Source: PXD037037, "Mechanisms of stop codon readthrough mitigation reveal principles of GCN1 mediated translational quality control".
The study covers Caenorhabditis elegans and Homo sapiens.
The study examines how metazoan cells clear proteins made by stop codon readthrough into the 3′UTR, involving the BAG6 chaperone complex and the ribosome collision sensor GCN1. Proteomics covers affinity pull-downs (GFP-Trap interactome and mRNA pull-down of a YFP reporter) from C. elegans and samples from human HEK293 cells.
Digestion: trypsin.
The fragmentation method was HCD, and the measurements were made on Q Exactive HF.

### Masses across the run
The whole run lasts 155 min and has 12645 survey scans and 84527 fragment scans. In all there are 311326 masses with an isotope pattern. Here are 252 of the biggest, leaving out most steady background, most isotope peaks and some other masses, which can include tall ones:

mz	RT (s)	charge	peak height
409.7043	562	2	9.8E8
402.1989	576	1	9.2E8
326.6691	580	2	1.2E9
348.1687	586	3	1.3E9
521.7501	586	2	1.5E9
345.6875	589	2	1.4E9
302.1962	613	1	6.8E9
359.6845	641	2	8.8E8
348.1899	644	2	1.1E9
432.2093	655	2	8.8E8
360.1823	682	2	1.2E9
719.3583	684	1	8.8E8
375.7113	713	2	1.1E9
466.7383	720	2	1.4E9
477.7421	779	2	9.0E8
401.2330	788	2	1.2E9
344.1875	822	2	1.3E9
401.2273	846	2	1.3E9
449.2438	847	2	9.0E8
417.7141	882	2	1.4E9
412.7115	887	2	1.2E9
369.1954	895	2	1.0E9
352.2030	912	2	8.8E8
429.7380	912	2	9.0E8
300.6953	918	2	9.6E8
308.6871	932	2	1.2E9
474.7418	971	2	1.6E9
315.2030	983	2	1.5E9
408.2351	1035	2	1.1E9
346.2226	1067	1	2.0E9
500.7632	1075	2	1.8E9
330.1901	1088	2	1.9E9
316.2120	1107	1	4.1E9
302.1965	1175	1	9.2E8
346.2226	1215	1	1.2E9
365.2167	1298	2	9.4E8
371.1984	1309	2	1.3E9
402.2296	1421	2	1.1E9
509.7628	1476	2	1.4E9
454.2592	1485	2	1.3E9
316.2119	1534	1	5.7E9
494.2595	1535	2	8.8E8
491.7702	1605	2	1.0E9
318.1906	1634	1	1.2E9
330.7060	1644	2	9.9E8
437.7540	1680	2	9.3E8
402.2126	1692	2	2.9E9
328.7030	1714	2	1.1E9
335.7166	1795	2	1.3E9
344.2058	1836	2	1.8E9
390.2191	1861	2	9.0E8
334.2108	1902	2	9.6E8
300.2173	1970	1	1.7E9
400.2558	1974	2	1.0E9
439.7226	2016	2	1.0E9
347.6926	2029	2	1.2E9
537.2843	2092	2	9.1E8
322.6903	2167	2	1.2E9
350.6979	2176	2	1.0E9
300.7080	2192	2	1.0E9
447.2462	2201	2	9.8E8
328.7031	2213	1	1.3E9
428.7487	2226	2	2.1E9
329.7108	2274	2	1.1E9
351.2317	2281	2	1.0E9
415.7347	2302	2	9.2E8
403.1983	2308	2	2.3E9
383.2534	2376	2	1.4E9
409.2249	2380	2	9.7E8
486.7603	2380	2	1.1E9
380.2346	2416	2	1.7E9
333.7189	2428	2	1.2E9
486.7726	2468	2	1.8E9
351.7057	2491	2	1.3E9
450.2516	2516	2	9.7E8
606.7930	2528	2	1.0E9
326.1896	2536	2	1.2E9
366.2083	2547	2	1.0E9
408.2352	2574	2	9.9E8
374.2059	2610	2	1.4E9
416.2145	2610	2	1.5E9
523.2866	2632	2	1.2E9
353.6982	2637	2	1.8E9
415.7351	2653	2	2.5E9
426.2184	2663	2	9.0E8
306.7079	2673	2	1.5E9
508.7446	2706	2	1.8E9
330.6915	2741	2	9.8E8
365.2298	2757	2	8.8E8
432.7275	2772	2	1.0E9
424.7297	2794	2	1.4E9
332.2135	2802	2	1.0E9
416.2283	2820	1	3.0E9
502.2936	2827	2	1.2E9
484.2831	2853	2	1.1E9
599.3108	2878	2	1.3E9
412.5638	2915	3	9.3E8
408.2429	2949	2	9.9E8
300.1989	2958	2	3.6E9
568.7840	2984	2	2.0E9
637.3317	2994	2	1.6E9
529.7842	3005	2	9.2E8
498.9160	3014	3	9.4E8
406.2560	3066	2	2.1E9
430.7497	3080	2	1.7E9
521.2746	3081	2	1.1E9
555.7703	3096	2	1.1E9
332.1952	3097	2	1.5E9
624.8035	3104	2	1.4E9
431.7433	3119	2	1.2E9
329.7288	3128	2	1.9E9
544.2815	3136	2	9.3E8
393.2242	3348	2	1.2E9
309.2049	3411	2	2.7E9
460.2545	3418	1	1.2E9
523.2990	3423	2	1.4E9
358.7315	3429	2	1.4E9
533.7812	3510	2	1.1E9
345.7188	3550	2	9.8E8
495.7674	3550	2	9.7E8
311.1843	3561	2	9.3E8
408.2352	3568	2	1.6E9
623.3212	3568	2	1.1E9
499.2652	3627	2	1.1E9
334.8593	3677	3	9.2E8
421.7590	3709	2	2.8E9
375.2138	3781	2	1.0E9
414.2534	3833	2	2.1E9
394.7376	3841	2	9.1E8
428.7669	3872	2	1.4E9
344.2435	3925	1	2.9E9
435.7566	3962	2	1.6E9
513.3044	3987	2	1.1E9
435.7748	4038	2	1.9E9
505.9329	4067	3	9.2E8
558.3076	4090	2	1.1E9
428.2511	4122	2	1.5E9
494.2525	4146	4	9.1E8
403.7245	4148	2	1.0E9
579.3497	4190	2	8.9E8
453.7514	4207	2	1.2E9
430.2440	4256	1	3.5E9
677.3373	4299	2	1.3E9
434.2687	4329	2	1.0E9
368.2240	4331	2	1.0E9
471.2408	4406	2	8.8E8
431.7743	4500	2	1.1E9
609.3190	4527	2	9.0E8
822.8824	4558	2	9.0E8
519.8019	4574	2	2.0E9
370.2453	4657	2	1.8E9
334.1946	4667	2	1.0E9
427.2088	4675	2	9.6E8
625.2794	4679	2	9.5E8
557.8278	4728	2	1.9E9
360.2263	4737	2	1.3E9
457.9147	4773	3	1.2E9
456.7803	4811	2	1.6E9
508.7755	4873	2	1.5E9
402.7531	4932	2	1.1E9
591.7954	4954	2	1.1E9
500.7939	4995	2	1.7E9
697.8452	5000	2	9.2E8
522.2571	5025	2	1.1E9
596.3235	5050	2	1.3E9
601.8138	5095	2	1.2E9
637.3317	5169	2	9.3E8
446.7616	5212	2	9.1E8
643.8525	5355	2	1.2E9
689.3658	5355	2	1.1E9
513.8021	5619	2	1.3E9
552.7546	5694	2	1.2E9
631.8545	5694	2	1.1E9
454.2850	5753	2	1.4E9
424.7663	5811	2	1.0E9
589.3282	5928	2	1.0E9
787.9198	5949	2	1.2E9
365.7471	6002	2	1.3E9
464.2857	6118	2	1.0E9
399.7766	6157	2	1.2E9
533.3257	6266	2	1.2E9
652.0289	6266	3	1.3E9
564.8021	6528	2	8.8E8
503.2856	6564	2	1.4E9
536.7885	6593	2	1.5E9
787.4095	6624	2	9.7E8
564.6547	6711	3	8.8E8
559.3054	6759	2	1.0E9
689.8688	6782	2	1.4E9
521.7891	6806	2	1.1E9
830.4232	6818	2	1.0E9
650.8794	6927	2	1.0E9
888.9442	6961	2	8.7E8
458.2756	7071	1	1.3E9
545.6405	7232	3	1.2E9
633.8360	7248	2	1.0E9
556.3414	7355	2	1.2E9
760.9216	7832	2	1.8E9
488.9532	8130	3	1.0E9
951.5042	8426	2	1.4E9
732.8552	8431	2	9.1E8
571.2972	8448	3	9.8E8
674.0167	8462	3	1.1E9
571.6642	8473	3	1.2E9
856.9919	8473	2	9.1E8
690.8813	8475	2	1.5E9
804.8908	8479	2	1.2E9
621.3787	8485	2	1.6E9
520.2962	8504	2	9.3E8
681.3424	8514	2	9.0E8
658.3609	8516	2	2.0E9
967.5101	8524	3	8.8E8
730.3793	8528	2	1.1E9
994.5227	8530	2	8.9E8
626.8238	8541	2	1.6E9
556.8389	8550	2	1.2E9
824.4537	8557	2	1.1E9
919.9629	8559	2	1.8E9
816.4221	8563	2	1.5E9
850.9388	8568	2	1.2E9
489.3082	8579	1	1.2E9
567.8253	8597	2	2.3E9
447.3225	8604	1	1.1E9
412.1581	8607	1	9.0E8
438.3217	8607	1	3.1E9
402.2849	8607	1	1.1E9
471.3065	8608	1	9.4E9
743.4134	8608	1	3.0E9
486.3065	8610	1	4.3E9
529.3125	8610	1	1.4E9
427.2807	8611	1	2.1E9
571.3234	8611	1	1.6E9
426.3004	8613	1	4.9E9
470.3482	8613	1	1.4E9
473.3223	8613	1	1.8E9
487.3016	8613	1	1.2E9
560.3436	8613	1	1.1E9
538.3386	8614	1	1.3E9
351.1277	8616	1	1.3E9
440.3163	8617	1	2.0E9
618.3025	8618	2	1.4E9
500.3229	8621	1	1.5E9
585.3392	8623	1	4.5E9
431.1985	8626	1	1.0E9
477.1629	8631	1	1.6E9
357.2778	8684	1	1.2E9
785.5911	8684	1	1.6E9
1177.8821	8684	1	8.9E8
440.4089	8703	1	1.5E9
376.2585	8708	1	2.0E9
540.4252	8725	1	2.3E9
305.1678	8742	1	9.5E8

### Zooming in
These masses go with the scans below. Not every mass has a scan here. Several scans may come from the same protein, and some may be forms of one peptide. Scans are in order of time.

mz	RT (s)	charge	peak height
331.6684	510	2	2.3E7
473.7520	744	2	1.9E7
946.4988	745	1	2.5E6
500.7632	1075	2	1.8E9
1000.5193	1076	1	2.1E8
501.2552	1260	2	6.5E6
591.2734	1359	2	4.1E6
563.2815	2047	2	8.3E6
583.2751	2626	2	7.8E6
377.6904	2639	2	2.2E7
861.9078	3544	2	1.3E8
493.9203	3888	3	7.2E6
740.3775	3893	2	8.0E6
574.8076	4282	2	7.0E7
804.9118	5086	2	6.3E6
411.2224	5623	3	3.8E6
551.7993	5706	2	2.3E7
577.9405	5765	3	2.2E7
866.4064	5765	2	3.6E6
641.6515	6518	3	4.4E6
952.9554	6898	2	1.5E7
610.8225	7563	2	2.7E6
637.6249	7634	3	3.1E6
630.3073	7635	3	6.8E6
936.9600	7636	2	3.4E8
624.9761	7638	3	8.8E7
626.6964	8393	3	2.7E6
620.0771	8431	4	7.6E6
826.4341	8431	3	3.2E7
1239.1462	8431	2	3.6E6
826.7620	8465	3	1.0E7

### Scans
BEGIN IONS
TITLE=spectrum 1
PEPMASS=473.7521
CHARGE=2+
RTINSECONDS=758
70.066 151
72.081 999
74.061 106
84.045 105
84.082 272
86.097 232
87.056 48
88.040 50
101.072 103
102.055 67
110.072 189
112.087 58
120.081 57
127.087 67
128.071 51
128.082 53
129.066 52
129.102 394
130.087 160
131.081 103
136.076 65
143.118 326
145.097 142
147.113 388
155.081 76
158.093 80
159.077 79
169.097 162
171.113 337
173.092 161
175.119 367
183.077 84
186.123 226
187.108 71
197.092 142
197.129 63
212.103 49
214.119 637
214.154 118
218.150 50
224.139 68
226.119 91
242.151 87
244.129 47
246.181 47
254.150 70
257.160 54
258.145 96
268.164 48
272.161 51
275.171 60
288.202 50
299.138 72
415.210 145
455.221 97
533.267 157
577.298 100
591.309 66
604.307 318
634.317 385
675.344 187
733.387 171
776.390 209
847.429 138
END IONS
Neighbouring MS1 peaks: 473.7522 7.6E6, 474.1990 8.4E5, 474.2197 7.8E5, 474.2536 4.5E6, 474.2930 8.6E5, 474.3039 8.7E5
Ions assigned:
imm(V) 72.081
imm(T) 74.061
imm(Q-17) 84.045
imm(K-17) 84.082
imm(N) 87.056
imm(Q) 101.072
y1-18 129.102
y1-17 130.087
y1 147.113
a2 186.123
b2-17 197.092
b2 214.119
y2-18 257.160
y2-17 258.145
y2 275.171
y9-18^2+ 415.210
y6 577.298
y7 634.317
y8 733.387
y9 847.429
Leading candidate: VNVGGSGTQK
Reliability: high
Lower-ranked matches: none found
Protein: Rab8 (rab-8, G5EFC1)

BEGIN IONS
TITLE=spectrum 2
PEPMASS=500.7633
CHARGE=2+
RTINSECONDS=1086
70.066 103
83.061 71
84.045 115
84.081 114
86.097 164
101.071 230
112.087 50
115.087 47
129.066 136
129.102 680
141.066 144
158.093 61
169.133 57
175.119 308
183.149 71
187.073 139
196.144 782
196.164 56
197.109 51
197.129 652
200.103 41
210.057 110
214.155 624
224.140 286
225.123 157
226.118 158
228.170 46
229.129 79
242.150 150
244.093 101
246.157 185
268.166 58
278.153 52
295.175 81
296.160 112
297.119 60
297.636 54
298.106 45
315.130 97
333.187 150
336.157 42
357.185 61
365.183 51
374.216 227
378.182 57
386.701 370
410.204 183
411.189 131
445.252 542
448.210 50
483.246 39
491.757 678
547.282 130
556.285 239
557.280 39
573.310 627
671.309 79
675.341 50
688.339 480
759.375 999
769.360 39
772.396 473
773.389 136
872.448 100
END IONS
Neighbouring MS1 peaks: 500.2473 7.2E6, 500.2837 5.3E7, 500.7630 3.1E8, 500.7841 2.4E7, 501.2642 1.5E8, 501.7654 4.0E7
Ions assigned:
imm(Q-17) 84.045
imm(L/I) 86.097
a1 101.071
imm(R-17) 112.087
y1-17 158.093
y1 175.119
internal-AD 187.073
internal-QA 200.103
a2 214.155
b2-18 224.140
b2-17 225.123
y2-17 229.129
b2 242.150
internal-DQ 244.093
y2 246.157
b3-18 295.175
b3-17 296.160
internal-ADQ 315.130
y6-17^2+ 336.157
y3-17 357.185
y3 374.216
b4-18 410.204
b4-17 411.189
y4 445.252
parent-18^2+ 491.757
y5-17 556.285
y5 573.310
y6-17 671.309
y6 688.339
y7 759.375
Leading candidate: QLADQAQAR
Reliability: high
Lower-ranked matches: none found
Protein: Large ribosomal subunit protein eL19 (rpl-19, O02639)

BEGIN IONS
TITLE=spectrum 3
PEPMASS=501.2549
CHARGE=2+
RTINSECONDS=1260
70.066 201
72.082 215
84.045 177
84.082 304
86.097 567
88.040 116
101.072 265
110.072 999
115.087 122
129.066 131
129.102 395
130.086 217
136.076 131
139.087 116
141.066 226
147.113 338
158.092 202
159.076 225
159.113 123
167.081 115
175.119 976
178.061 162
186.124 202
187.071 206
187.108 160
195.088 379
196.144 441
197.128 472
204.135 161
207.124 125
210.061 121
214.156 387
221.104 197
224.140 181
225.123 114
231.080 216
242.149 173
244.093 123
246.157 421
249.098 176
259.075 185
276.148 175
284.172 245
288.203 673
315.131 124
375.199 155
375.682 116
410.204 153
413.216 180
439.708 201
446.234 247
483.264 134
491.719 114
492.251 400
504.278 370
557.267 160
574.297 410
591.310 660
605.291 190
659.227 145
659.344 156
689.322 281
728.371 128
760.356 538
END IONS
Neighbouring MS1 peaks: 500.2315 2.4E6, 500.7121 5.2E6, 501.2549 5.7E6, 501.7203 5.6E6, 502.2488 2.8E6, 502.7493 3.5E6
Compared with scan 2, this peptide measures about 0.98 Da heavier. The peaks in common include that scan's b2, y1 and y2. Shifted by that mass: scan 2's y3 to 375.199, y4 to 446.234, y5 to 574.297, y6 to 689.322, y7 to 760.356.
Ions assigned:
imm(Q-17) 84.045
imm(L/I) 86.097
imm(D) 88.040
a1 101.072
y1-17 158.092
y1 175.119
a2 214.156
b2-18 224.140
b2-17 225.123
b2 242.149
y2 246.157
internal-ADQ 315.131
y3 375.199
b4-18 410.204
y4 446.234
parent-18^2+ 492.251
y5-17 557.267
y5 574.297
y6 689.322
y7 760.356
Leading candidate: QLADQAQ[Deamidated]AR
Reliability: high
Lower-ranked matches: none found
Protein: Large ribosomal subunit protein eL19 (rpl-19, O02639)

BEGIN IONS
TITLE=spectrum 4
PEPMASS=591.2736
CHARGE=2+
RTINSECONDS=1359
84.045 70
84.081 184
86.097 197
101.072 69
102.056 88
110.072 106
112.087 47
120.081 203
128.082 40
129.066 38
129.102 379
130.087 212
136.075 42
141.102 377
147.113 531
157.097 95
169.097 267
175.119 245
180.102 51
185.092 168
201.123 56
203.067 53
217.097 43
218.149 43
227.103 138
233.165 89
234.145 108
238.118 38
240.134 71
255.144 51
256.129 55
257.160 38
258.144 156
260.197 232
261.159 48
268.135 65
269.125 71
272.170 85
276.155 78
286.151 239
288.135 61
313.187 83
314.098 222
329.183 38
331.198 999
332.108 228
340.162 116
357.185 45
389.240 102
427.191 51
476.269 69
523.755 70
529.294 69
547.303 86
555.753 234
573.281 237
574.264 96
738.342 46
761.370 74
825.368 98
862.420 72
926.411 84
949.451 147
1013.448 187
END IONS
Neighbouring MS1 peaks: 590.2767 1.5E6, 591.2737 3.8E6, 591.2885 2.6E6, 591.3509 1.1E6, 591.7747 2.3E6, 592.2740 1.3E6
Ions assigned:
imm(E-18) 84.045
imm(K-17) 84.081
imm(L/I) 86.097
imm(E) 102.056
y1-18 129.102
y1-17 130.087
a2 141.102
y1 147.113
b2 169.097
b3-18 238.118
b3 256.129
y2-18 258.144
y2 276.155
y3 389.240
y10-64^2+ 523.755
y10^2+ 555.753
y6 738.342
y7-64 761.370
y7 825.368
y8-64 862.420
y8 926.411
y9-64 949.451
y9 1013.448
Leading candidate: APSTSM[Oxidation]SDIEK
Reliability: high
Lower-ranked matches: none found
Protein: Sperm Specific Transcript (sst-20, Q9TXJ7)

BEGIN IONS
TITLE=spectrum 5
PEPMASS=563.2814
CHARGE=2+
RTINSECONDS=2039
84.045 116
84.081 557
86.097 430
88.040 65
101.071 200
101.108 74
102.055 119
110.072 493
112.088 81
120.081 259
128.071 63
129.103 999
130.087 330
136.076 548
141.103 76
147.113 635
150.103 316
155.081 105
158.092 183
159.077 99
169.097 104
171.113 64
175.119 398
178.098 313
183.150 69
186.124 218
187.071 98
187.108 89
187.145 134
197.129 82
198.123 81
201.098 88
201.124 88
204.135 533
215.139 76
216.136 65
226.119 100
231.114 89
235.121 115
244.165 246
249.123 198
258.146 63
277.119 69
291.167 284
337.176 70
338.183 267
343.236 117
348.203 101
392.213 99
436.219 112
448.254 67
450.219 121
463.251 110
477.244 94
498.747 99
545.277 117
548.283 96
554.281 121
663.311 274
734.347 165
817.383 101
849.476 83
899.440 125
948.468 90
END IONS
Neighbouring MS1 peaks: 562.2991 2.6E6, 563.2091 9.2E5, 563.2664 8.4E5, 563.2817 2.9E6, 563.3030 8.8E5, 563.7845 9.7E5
Ions assigned:
imm(E-18) 84.045
imm(K-17) 84.081
imm(K) 101.108
a1 102.055
imm(R-17) 112.088
imm(F) 120.081
y1-18 129.103
y1-17 130.087
y1 147.113
y2-18 186.124
y2-17 187.108
y2 204.135
y3 291.167
y4 392.213
parent-18^2+ 554.281
b6 734.347
b7-18 817.383
Leading candidate: EARFETTSGK
Reliability: fairly high
Lower-ranked matches: none found
Protein: Ubiquitin carboxyl-terminal hydrolase 24 (USP24, Q9UPU5, Homo sapiens)

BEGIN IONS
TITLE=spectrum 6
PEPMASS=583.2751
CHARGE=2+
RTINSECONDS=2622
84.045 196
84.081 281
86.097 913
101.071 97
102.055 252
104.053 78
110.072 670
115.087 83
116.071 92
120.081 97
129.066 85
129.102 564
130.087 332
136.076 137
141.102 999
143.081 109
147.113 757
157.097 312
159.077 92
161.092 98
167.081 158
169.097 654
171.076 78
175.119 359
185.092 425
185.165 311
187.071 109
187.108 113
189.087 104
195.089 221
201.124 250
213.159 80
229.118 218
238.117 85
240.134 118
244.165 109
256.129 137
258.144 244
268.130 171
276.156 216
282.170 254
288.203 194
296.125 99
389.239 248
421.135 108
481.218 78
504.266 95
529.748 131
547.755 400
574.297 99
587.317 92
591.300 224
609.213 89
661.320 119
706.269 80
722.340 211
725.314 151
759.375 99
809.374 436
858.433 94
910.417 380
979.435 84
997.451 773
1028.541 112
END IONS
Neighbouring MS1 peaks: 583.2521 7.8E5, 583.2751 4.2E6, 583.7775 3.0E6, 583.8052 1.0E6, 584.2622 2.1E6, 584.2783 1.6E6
Against scan 4, the neutral mass is about 16.00 Da lighter. The peaks in common include scan 4's b2, b3, y1, y2 and y3. Moved by the same mass, divided by the ion's charge: scan 4's y6 to 722.340, y7 to 809.374, y8 to 910.417, y9 to 997.451, y10^2+ to 547.755.
Ions assigned:
imm(E-18) 84.045
imm(K-17) 84.081
imm(L/I) 86.097
imm(E) 102.055
imm(M) 104.053
y1-18 129.102
y1-17 130.087
a2 141.102
y1 147.113
internal-PS-28 157.097
internal-ST-28 161.092
internal-PS-18 167.081
b2 169.097
internal-ST-18 171.076
internal-PS 185.092
internal-ST 189.087
internal-DI-28 201.124
internal-DI 229.118
b3-18 238.117
b3 256.129
y2-18 258.144
y2 276.156
y3 389.239
y4 504.266
y10^2+ 547.755
y5 591.300
y6 722.340
y7 809.374
y8 910.417
y9-18 979.435
y9 997.451
Leading candidate: APSTSMSDIEK
Reliability: high
Lower-ranked matches: none found
Protein: Sperm Specific Transcript (sst-20, Q9TXJ7)

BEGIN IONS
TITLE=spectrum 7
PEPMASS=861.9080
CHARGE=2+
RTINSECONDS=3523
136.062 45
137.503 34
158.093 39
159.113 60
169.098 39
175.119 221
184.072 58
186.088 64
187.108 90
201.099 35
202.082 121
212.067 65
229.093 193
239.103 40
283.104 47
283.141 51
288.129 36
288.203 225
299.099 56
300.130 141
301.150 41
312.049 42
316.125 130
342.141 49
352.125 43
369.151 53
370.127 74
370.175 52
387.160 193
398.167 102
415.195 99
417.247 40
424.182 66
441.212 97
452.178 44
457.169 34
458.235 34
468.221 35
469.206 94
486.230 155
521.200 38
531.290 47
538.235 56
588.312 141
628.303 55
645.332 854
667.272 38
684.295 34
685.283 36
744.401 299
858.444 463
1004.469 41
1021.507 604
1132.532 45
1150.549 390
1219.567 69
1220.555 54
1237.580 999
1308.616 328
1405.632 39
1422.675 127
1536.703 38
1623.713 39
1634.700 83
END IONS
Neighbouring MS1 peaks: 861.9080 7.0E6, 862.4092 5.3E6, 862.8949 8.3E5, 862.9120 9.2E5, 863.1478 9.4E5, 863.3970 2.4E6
Ions assigned: none made
Leading candidate: no peptide assigned

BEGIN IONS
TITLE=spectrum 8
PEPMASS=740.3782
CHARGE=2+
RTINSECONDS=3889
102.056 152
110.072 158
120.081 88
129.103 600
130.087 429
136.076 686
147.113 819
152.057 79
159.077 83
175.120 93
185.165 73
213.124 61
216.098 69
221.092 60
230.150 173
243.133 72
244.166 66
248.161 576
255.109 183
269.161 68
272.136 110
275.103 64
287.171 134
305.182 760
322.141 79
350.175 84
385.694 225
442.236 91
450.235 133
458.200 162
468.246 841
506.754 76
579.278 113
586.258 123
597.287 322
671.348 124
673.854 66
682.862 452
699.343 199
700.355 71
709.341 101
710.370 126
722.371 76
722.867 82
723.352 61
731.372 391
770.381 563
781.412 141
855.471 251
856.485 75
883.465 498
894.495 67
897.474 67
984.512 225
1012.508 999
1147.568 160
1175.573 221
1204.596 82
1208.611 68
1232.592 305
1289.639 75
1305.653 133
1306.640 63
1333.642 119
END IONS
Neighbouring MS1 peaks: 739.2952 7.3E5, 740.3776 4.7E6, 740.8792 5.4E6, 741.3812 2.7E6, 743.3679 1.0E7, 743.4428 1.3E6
Ions assigned:
imm(E) 102.056
y1-18 129.103
y1-17 130.087
imm(Y) 136.076
y1 147.113
internal-GT 159.077
internal-YG 221.092
y2-18 230.150
internal-IE 243.133
y2 248.161
b2-17 255.109
b2 272.136
y3-18 287.171
y3 305.182
internal-YGT 322.141
b6^2+ 350.175
b7^2+ 385.694
b8^2+ 442.236
y4-18 450.235
b4 458.200
y4 468.246
b9^2+ 506.754
y5-18 579.278
b5 586.258
y5 597.287
a6 671.348
y12-18^2+ 673.854
y12^2+ 682.862
b6 699.343
y6 710.370
parent-18^2+ 731.372
b7 770.381
y7 781.412
a8 855.471
b8 883.465
y8 894.495
a9 984.512
b9 1012.508
a10 1147.568
b10 1175.573
a11 1204.596
y11 1208.611
b11 1232.592
a12 1305.653
b12 1333.642
Leading candidate: DRGEQLAIEYGTK
Reliability: high
Lower-ranked matches: none found
Protein: Rab8 (rab-8, G5EFC1)

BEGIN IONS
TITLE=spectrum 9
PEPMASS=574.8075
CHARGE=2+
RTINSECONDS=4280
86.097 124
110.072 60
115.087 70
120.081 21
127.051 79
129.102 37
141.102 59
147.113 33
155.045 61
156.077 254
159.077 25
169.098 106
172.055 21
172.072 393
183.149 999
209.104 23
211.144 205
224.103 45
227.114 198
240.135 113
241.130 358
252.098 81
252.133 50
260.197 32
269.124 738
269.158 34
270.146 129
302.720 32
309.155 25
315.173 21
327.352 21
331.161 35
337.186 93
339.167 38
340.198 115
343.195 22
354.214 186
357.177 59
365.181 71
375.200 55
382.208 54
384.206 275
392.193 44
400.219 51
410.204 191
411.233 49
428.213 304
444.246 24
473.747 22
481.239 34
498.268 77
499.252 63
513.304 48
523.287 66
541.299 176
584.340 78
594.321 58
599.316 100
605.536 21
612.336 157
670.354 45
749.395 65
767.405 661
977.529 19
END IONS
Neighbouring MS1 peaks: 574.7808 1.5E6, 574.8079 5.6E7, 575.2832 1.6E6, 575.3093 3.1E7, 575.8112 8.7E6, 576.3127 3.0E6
Ions assigned:
imm(L/I) 86.097
imm(H) 110.072
internal-PA-28 141.102
b2-17 155.045
y1 156.077
internal-SA 159.077
internal-PA 169.098
b2 172.072
internal-PI-28 183.149
y2-18 209.104
internal-PI 211.144
y2 227.114
a3 241.130
b3-17 252.098
internal-PAT-18 252.133
b3 269.124
internal-PAT 270.146
internal-ATSA 331.161
y3 340.198
internal-SAIA 343.195
a4 354.214
internal-PATS 357.177
b4-17 365.181
y8-18^2+ 375.200
b4 382.208
y8^2+ 384.206
y4 411.233
internal-PATSA 428.213
y5 498.268
internal-PATSAI 541.299
y6 599.316
y7 670.354
y8-18 749.395
y8 767.405
Leading candidate: GNPIPATSAIAH
Reliability: high
Lower-ranked matches: none found
Protein: Probable S-adenosylmethionine synthase 1 (sams-1, O17680)

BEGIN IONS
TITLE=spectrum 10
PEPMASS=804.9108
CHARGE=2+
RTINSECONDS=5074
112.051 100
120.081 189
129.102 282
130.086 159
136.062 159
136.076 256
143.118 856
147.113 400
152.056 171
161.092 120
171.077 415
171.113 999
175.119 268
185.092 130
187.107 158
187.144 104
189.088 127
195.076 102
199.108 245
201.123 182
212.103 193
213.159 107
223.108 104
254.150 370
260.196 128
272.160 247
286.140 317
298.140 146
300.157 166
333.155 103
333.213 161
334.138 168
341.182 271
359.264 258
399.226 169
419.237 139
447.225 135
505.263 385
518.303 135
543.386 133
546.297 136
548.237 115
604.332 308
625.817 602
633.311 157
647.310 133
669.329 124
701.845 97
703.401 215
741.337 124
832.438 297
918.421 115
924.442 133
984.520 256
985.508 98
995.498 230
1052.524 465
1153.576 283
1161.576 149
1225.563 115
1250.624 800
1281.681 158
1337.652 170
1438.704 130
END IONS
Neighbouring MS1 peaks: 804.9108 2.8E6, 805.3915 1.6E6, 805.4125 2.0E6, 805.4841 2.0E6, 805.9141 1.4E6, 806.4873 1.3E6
Ions assigned:
y1-18 129.102
y1-17 130.086
imm(Y) 136.076
a2 143.118
y1 147.113
internal-TS-28 161.092
internal-TS-18 171.077
b2 171.113
internal-SP 185.092
internal-SV 187.107
internal-TS 189.088
internal-PT 199.108
internal-VT 201.123
b3-18 254.150
b3 272.160
internal-TSP 286.140
y3 333.213
b4-18 341.182
y5 505.263
internal-PTGYE 548.237
y6 604.332
y12^2+ 625.817
y13^2+ 669.329
y7 703.401
y8 832.438
y9 995.498
y10 1052.524
y11 1153.576
b12 1161.576
y12 1250.624
y13 1337.652
y14 1438.704
Leading candidate: AVTSPTGYEVVGDSVK
Reliability: high
Lower-ranked matches: none found
Protein: Glycoside hydrolase family 31 N-terminal domain-containing protein (aagr-4, O17352)

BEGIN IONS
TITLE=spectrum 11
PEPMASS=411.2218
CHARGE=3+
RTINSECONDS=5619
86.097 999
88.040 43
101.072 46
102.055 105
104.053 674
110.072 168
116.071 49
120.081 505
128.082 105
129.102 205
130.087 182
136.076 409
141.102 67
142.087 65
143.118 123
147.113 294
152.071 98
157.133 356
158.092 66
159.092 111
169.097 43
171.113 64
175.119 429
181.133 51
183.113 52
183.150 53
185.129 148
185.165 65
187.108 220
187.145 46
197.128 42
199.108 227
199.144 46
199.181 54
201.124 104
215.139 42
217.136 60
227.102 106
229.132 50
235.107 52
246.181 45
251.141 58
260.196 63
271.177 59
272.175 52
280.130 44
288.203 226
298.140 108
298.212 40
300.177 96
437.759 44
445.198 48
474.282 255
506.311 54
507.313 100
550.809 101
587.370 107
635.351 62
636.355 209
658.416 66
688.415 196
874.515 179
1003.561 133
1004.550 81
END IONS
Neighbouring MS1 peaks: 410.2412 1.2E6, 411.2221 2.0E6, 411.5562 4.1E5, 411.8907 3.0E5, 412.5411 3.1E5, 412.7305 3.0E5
Ions assigned:
imm(L/I) 86.097
imm(E) 102.055
imm(M) 104.053
y1-17 158.092
imm(W) 159.092
y1 175.119
internal-TL-28 187.145
internal-TL-18 197.128
internal-PE-28 199.108
internal-TL 215.139
internal-PE 227.102
y3-17^2+ 229.132
y2-17 271.177
y2 288.203
y6^2+ 437.759
y3 474.282
y8^2+ 550.809
y4 587.370
y5 688.415
y6 874.515
y7 1003.561
Leading candidate: MPEK[Carboxymethyl]TLWIR
Reliability: medium
Lower-ranked matches: none found
Protein: Large ribosomal subunit protein eL19 (rpl-19, O02639), if the peptide is right

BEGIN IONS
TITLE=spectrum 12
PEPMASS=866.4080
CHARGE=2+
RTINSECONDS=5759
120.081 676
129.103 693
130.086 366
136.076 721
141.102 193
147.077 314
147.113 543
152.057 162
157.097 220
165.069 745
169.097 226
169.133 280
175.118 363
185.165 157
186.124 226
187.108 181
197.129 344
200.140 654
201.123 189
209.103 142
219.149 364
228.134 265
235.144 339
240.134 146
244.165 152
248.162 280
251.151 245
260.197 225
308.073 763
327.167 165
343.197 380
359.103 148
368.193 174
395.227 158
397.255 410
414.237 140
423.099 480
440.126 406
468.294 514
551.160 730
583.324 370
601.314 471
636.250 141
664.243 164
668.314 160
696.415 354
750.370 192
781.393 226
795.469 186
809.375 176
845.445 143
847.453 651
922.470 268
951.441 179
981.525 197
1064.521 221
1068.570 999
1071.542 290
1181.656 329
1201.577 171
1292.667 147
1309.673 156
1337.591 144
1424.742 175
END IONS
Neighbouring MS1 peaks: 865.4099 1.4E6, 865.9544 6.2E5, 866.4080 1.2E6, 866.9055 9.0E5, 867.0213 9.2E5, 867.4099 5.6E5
Ions assigned:
y1-18 129.103
y1-17 130.086
y1 147.113
y2 260.197
b2 308.073
b3-64 359.103
y3 397.255
b3 423.099
y4 468.294
b4 551.160
y5 583.324
a5 636.250
b5 664.243
y7 795.469
y9 981.525
y10 1068.570
y11 1181.656
y13 1424.742
Leading candidate: M[Oxidation]C[Carbamidomethyl]DQISDAVLDAHLK
Reliability: high
Lower-ranked matches: none found
Protein: Probable S-adenosylmethionine synthase 1 (sams-1, O17680)

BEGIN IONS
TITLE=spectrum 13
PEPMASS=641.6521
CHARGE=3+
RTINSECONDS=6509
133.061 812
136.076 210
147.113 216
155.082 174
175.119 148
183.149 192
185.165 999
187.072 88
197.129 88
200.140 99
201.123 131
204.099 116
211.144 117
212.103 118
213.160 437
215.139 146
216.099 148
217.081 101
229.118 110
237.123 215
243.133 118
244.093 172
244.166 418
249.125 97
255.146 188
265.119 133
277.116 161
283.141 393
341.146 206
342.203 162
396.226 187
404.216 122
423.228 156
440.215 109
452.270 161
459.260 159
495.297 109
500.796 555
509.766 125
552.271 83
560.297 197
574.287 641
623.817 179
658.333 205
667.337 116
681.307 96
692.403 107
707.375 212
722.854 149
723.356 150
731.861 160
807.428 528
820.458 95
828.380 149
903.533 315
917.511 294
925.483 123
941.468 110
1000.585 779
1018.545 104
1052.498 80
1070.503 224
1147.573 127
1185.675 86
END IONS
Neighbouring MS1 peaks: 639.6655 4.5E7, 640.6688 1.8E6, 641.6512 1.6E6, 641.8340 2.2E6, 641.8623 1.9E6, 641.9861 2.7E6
Ions assigned:
y1 133.061
y2-17 187.072
y2 204.099
internal-SGA 216.099
y3-17 244.093
internal-PNE 341.146
b6^2+ 404.216
internal-LDPN 440.215
b8^2+ 509.766
b9^2+ 574.287
b10^2+ 623.817
b11-18^2+ 658.333
b11^2+ 667.337
b5 692.403
b12-18^2+ 722.854
b12-18^2+ 13C 723.356
b12^2+ 731.861
b6 807.428
b9 1147.573
Leading candidate: HRVWLDPNEVSEISGAN
Reliability: high
Lower-ranked matches: none found
Protein: Large ribosomal subunit protein eL19 (rpl-19, O02639)

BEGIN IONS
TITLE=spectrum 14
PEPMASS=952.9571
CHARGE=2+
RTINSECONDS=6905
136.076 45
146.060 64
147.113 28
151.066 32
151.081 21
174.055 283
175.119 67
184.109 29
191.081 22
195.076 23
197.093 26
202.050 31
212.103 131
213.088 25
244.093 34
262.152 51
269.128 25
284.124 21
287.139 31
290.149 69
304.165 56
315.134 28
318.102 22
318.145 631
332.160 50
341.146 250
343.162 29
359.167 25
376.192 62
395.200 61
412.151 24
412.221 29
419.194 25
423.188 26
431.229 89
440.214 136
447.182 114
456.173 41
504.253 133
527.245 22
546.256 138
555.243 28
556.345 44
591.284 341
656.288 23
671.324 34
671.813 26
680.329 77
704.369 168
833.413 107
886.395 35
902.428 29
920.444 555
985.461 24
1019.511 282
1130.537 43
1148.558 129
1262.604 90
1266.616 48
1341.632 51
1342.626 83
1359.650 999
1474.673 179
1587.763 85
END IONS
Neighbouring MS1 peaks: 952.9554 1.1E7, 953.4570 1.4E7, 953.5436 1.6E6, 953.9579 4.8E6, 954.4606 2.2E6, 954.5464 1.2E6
Ions assigned:
y1 175.119
internal-PN-28 184.109
internal-PN 212.103
internal-DP 213.088
internal-NE 244.093
y2 262.152
a2 290.149
internal-W[Dioxidation]L-28 304.165
b2 318.145
internal-W[Dioxidation]L 332.160
internal-PNE 341.146
internal-NEV 343.162
y3-17 359.167
y3 376.192
b3 431.229
internal-LDPN 440.214
internal-DPNE 456.173
y5 504.253
internal-PNEVS 527.245
b4 546.256
y6 591.284
internal-PNEVSE 656.288
y13-18^2+ 671.324
y13-17^2+ 671.813
y13^2+ 680.329
y7 704.369
y8 833.413
b7 886.395
y9-18 902.428
y9 920.444
b8 985.461
y10 1019.511
y11-18 1130.537
y11 1148.558
y12 1262.604
y13-18 1341.632
y13-17 1342.626
y13 1359.650
y14 1474.673
y15 1587.763
Leading candidate: VW[Dioxidation]LDPNEVSEISGANSR
Reliability: fairly high
Lower-ranked matches: none found
Protein: Large ribosomal subunit protein eL19 (rpl-19, O02639)

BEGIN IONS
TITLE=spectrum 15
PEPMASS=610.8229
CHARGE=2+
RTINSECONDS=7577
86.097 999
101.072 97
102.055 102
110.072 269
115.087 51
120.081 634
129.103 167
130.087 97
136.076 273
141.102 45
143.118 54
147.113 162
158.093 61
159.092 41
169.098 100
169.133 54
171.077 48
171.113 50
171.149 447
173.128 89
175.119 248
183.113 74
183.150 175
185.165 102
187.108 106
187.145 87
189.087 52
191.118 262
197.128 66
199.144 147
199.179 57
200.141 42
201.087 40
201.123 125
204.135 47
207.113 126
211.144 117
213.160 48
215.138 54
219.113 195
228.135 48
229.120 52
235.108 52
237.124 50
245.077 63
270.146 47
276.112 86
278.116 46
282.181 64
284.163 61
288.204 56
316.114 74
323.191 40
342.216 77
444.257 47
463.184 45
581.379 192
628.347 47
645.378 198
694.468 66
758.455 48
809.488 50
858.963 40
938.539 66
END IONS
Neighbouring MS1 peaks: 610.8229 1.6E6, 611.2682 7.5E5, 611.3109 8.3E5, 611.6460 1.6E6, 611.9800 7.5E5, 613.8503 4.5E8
Ions assigned:
imm(L/I) 86.097
imm(E) 102.055
imm(F) 120.081
y1-17 158.093
y1 175.119
a2 191.118
b2 219.113
y2 288.204
internal-AED 316.114
y5^2+ 323.191
b4 463.184
y5-64 581.379
y5-17 628.347
y5 645.378
y6 758.455
y7-64 809.488
Leading candidate: FAEDLPLM[Oxidation]LR
Reliability: high
Lower-ranked matches: none found
Protein: Amidase domain-containing protein (CELE_Y53F4B.18, Q9NAB7)

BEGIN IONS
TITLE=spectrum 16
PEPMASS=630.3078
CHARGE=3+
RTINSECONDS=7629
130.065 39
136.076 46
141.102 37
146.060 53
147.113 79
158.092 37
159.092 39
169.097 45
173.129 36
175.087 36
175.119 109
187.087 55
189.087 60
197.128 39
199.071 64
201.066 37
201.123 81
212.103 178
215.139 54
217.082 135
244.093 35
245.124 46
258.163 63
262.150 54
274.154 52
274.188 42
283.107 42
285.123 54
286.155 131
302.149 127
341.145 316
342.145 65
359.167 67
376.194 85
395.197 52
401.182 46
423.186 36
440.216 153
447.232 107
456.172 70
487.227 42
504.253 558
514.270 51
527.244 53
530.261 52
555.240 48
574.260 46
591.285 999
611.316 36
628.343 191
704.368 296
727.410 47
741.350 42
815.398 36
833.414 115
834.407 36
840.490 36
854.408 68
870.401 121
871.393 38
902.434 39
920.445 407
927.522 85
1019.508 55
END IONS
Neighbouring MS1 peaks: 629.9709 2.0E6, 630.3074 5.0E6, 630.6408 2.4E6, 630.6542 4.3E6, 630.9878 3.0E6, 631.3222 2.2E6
Relative to scan 14, this peptide measures about 16.00 Da lighter. Shared peaks include that scan's y2, y3, y5, y6, y7, y8, y9 and y10. Moved by the same mass: that scan's b2 to 302.149, b4 to 530.261, b7 to 870.401.
Ions assigned:
y1-17 158.092
imm(W) 159.092
internal-IS-28 173.129
y1 175.119
internal-SE-28 189.087
internal-SE-18 199.071
internal-IS 201.123
internal-PN 212.103
internal-SE 217.082
internal-NE 244.093
y2-17 245.124
y2 262.150
a2 274.154
b2 302.149
internal-PNE 341.145
y3-17 359.167
y3 376.194
internal-LDPN 440.216
y4 447.232
internal-DPNE 456.172
y5-17 487.227
y5 504.253
internal-PNEVS 527.244
b4 530.261
y6-17 574.260
y6 591.285
y7 704.368
b6 741.350
y8-18 815.398
y8 833.414
b7 870.401
y9-18 902.434
y9 920.445
y10 1019.508
Leading candidate: VW[Oxidation]LDPNEVSEISGANSR
Reliability: medium
Lower-ranked matches: VWLDP[Oxidation]NEVSEISGANSR, very low
Localization is not certain.
Protein: Large ribosomal subunit protein eL19 (rpl-19, O02639), if the peptide is right

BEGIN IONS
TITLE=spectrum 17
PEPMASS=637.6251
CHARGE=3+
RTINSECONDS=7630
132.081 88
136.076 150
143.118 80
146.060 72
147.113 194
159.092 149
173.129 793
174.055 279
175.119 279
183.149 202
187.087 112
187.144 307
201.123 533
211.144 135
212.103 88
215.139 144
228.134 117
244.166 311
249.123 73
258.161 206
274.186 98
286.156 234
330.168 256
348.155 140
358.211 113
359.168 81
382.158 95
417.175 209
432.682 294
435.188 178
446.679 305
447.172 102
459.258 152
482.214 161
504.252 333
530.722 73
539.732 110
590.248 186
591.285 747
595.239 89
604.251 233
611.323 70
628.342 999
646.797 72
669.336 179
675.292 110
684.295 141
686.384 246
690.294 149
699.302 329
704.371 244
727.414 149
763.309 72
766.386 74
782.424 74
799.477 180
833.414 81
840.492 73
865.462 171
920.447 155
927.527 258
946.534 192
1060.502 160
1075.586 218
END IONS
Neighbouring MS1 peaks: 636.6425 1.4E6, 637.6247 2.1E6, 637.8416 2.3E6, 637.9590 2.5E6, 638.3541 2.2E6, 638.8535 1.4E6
Against scan 14, this peptide measures about 5.95 Da heavier. Shared peaks include that scan's y1, y5, y6, y7, y8 and y9.
Ions assigned:
imm(W) 159.092
y1 175.119
a2 258.161
b2 286.156
internal-SEI 330.168
y3-17 359.168
y5 504.252
y6 591.285
b5 611.323
y13-18^2+ 690.294
y13^2+ 699.302
y7 704.371
y8 833.414
y9 920.447
Leading candidate: VWLDPNEVSEISGANSR + a calcium ion in place of two protons (+37.947 Da) (site open)
Reliability: fairly high
Lower-ranked matches: none found
Protein: Large ribosomal subunit protein eL19 (rpl-19, O02639)

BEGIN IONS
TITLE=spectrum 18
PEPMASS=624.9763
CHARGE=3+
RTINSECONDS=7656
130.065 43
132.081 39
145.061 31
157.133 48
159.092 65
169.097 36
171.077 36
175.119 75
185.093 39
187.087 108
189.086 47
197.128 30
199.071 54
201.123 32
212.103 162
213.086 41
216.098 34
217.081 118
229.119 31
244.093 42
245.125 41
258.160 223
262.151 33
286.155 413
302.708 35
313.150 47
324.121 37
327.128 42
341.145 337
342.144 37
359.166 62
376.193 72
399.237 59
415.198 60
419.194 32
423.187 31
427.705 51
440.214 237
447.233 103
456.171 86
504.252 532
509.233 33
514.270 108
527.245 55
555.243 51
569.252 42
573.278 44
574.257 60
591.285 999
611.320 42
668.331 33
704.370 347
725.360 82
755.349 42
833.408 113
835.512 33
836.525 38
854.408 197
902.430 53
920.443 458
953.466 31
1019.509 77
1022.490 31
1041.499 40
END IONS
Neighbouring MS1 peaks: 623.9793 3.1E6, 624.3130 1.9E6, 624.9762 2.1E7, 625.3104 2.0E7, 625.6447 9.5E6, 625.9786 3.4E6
Compared with scan 14, the neutral mass is about 31.99 Da lighter. Recurring here: that scan's y2, y3, y5, y6, y7, y8, y9 and y10. Shifted by that mass: scan 14's b2 to 286.155, b3 to 399.237, b4 to 514.270, b7 to 854.408, b8 to 953.466.
Ions assigned:
internal-SG 145.061
imm(W) 159.092
y1 175.119
internal-DP-28 185.093
internal-SE-28 189.086
internal-SE-18 199.071
internal-IS 201.123
internal-PN 212.103
internal-DP 213.086
internal-SGA 216.098
internal-SE 217.081
internal-LD 229.119
internal-NE 244.093
y2-17 245.125
a2 258.160
y2 262.151
b2 286.155
internal-DPN 327.128
internal-PNE 341.145
y3-17 359.166
y3 376.193
b3 399.237
internal-WLD 415.198
internal-LDPN 440.214
y4 447.233
internal-DPNE 456.171
y5 504.252
b4 514.270
internal-PNEVS 527.245
y6-18 573.278
y6-17 574.257
y6 591.285
b5 611.320
y7 704.370
b6 725.360
y8 833.408
b7 854.408
y9-18 902.430
y9 920.443
b8 953.466
y10 1019.509
b9-18 1022.490
Leading candidate: VWLDPNEVSEISGANSR
Reliability: high
Lower-ranked matches: none found
Protein: Large ribosomal subunit protein eL19 (rpl-19, O02639)

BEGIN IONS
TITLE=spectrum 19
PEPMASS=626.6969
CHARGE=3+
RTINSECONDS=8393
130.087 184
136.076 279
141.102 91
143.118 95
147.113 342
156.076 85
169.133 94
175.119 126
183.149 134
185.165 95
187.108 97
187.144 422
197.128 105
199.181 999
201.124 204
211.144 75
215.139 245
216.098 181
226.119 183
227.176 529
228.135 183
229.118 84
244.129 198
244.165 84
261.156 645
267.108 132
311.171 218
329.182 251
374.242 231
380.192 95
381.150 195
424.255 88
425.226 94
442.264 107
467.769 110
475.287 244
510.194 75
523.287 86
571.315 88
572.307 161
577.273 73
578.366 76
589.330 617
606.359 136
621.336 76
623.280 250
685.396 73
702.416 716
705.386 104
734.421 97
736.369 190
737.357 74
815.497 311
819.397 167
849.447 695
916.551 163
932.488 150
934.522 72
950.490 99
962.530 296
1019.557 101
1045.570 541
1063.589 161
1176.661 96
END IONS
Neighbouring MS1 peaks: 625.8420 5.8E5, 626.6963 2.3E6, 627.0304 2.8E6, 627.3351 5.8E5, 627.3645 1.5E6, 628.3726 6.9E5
Ions assigned:
y1-17 130.087
y1 147.113
internal-LT-28 187.144
internal-LT-18 197.128
a2 199.181
internal-DL-28 201.124
internal-LT 215.139
internal-NT 216.098
b2 227.176
internal-LN 228.135
internal-DL 229.118
y2-17 244.129
y2 261.156
internal-EH 267.108
internal-LNT-18 311.171
internal-LNT 329.182
y3 374.242
internal-IEH 380.192
internal-HGAD 381.150
b8^2+ 425.226
internal-TLLN 442.264
y4 475.287
b10-18^2+ 523.287
y5-18 571.315
y5-17 572.307
a5 578.366
y5 589.330
b5 606.359
y6-17 685.396
y6 702.416
y13^2+ 705.386
b7 734.421
y7 815.497
b8 849.447
y8 916.551
b9 962.530
b10-18 1045.570
b10 1063.589
b11 1176.661
Leading candidate: ILIEHGADLTLLNTLNK
Reliability: high
Lower-ranked matches: none found
Protein: BRCT domain-containing protein (CELE_F36D3.5, O45463)

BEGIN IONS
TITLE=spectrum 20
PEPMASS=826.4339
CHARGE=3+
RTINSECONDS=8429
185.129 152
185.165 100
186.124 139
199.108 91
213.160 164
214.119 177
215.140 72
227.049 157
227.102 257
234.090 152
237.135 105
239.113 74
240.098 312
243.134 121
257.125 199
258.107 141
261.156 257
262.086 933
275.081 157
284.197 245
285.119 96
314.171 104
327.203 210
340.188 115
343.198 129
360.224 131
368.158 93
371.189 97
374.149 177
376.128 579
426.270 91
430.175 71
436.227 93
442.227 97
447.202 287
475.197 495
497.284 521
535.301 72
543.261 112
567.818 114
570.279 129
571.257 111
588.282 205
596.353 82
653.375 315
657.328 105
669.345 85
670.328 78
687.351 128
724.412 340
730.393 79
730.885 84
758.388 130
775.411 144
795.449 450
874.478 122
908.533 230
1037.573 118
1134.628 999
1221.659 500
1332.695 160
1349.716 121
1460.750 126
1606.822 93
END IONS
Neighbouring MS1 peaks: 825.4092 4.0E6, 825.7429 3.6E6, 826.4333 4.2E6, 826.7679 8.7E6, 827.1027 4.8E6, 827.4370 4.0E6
Ions assigned:
internal-AL 185.129
internal-VL-28 185.165
internal-NV-28 186.124
internal-PE-28 199.108
internal-VL 213.160
internal-NV 214.119
internal-LE-28 215.140
internal-PE 227.102
a2 234.090
internal-VH 237.135
internal-EQ-18 240.098
internal-LE 243.134
internal-QQ 257.125
internal-EQ 258.107
y2 261.156
b2 262.086
internal-C[Carbamidomethyl]N 275.081
internal-LVA 284.197
internal-ALE 314.171
internal-NVL 327.203
internal-PEI 340.188
y3-17 343.198
y3 360.224
internal-C[Carbamidomethyl]NV 374.149
b3 376.128
internal-NVLV 426.270
internal-ALEQ 442.227
a4 447.202
b4 475.197
y4 497.284
y11^2+ 567.818
b5-17 571.257
b5 588.282
y5 596.353
y6 653.375
b6-18 669.345
b6-17 670.328
b6 687.351
y7 724.412
y14-18^2+ 730.393
y14-17^2+ 730.885
b7 758.388
y8 795.449
y9 908.533
y10 1037.573
y11 1134.628
y12 1221.659
y13-17 1332.695
y13 1349.716
y14-17 1460.750
y15 1606.822
Leading candidate: TC[Carbamidomethyl]NVLVALEQQSPEIAAGVHVNK
Reliability: high
Lower-ranked matches: none found
Protein: Probable S-adenosylmethionine synthase 1 (sams-1, O17680)

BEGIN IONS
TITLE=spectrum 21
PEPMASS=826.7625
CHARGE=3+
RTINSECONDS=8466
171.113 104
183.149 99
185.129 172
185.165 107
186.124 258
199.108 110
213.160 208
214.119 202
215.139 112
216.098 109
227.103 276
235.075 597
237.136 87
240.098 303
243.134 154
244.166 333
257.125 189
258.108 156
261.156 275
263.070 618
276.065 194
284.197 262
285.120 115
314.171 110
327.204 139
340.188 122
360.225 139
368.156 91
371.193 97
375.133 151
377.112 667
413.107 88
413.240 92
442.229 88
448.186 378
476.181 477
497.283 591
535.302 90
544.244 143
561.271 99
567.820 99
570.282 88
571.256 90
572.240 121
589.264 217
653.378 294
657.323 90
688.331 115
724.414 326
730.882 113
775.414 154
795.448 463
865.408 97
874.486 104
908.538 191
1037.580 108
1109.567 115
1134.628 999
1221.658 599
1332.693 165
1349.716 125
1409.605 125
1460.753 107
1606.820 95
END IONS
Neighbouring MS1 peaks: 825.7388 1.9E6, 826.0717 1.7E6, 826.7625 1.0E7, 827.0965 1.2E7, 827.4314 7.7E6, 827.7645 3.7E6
Ions assigned:
internal-VA 171.113
internal-AL 185.129
internal-VL-28 185.165
internal-VN-28 186.124
internal-PE-28 199.108
internal-VL 213.160
internal-VN 214.119
internal-LE-28 215.139
internal-QS 216.098
internal-PE 227.103
internal-VH 237.136
internal-EQ-18 240.098
internal-LE 243.134
internal-QQ 257.125
internal-EQ 258.108
y2 261.156
internal-C[Carbamidomethyl]N[Deamidated] 276.065
internal-LVA 284.197
internal-ALE 314.171
internal-PEI 340.188
y3 360.225
internal-LEQ 371.193
internal-C[Carbamidomethyl]N[Deamidated]V 375.133
b3 377.112
internal-VALE 413.240
internal-ALEQ 442.229
a4 448.186
b4 476.181
y4 497.283
a5 561.271
y11^2+ 567.820
b5-18 571.256
b5-17 572.240
b5 589.264
y6 653.378
b6 688.331
y7 724.414
y14-17^2+ 730.882
y8 795.448
y9 908.538
y10 1037.580
b21^2+ 1109.567
y11 1134.628
y12 1221.658
y13-17 1332.693
y13 1349.716
y14-17 1460.753
y15 1606.820
Leading candidate: TC[Carbamidomethyl]N[Deamidated]VLVALEQQSPEIAAGVHVNK
Reliability: low
Lower-ranked matches: none found
Protein: Probable S-adenosylmethionine synthase 1 (sams-1, O17680), if the peptide is right

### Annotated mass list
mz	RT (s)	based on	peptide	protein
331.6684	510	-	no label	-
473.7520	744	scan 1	VNVGGSGTQK	rab-8
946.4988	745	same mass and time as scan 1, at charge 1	VNVGGSGTQK	rab-8
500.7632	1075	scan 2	QLADQAQAR	rpl-19
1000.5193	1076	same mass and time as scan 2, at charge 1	QLADQAQAR	rpl-19
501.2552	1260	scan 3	QLADQAQ[Deamidated]AR	rpl-19
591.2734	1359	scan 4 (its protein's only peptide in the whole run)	APSTSM[Oxidation]SDIEK	sst-20 (rests on one peptide)
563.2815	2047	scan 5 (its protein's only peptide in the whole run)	EARFETTSGK	USP24 (rests on one peptide)
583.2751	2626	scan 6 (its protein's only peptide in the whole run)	APSTSMSDIEK	sst-20 (rests on one peptide)
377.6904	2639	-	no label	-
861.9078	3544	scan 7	no label	-
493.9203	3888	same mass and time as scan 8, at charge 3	DRGEQLAIEYGTK	rab-8
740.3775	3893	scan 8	DRGEQLAIEYGTK	rab-8
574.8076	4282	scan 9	GNPIPATSAIAH	sams-1
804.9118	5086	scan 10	AVTSPTGYEVVGDSVK	aagr-4
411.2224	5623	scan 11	MPEK[Carboxymethyl]TLWIR (uncertain)	rpl-19, if the peptide is right
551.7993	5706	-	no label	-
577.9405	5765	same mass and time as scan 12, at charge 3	M[Oxidation]C[Carbamidomethyl]DQISDAVLDAHLK	sams-1
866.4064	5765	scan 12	M[Oxidation]C[Carbamidomethyl]DQISDAVLDAHLK	sams-1
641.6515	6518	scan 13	HRVWLDPNEVSEISGAN	rpl-19
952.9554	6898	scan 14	VW[Dioxidation]LDPNEVSEISGANSR	rpl-19
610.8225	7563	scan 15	FAEDLPLM[Oxidation]LR	Amidase domain-containing protein (Q9NAB7)
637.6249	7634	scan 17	VWLDPNEVSEISGANSR + a calcium ion in place of two protons (+37.947 Da) (site open)	rpl-19
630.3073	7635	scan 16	VW[Oxidation]LDPNEVSEISGANSR (uncertain)	rpl-19, if the peptide is right
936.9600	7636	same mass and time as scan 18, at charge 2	VWLDPNEVSEISGANSR	rpl-19
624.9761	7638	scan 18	VWLDPNEVSEISGANSR	rpl-19
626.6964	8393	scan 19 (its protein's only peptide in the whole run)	ILIEHGADLTLLNTLNK	BRCT domain-containing protein (O45463) (rests on one peptide)
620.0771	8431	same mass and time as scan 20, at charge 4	TC[Carbamidomethyl]NVLVALEQQSPEIAAGVHVNK	sams-1
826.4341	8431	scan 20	TC[Carbamidomethyl]NVLVALEQQSPEIAAGVHVNK	sams-1
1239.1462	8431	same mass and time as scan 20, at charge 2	TC[Carbamidomethyl]NVLVALEQQSPEIAAGVHVNK	sams-1
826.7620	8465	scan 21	TC[Carbamidomethyl]N[Deamidated]VLVALEQQSPEIAAGVHVNK (only a guess)	sams-1, if the peptide is right

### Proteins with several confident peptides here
- Scans 1 and 8: 2 peptides of Rab8 (rab-8, G5EFC1). These scans cover residues 134-146 and 190-199 of its 211 residues.
- Scans 2, 3, 13, 14, 17 and 18: 3 peptides of Large ribosomal subunit protein eL19 (rpl-19, O02639). These scans cover residues 20-38 and 154-162 of its 198 residues. Scans 11 and 16 may belong here too.
- Scans 9, 12 and 20: 3 peptides of Probable S-adenosylmethionine synthase 1 (sams-1, O17680). These scans cover residues 20-34, 90-112 and 392-403 of its 403 residues. Scan 21 may belong here too.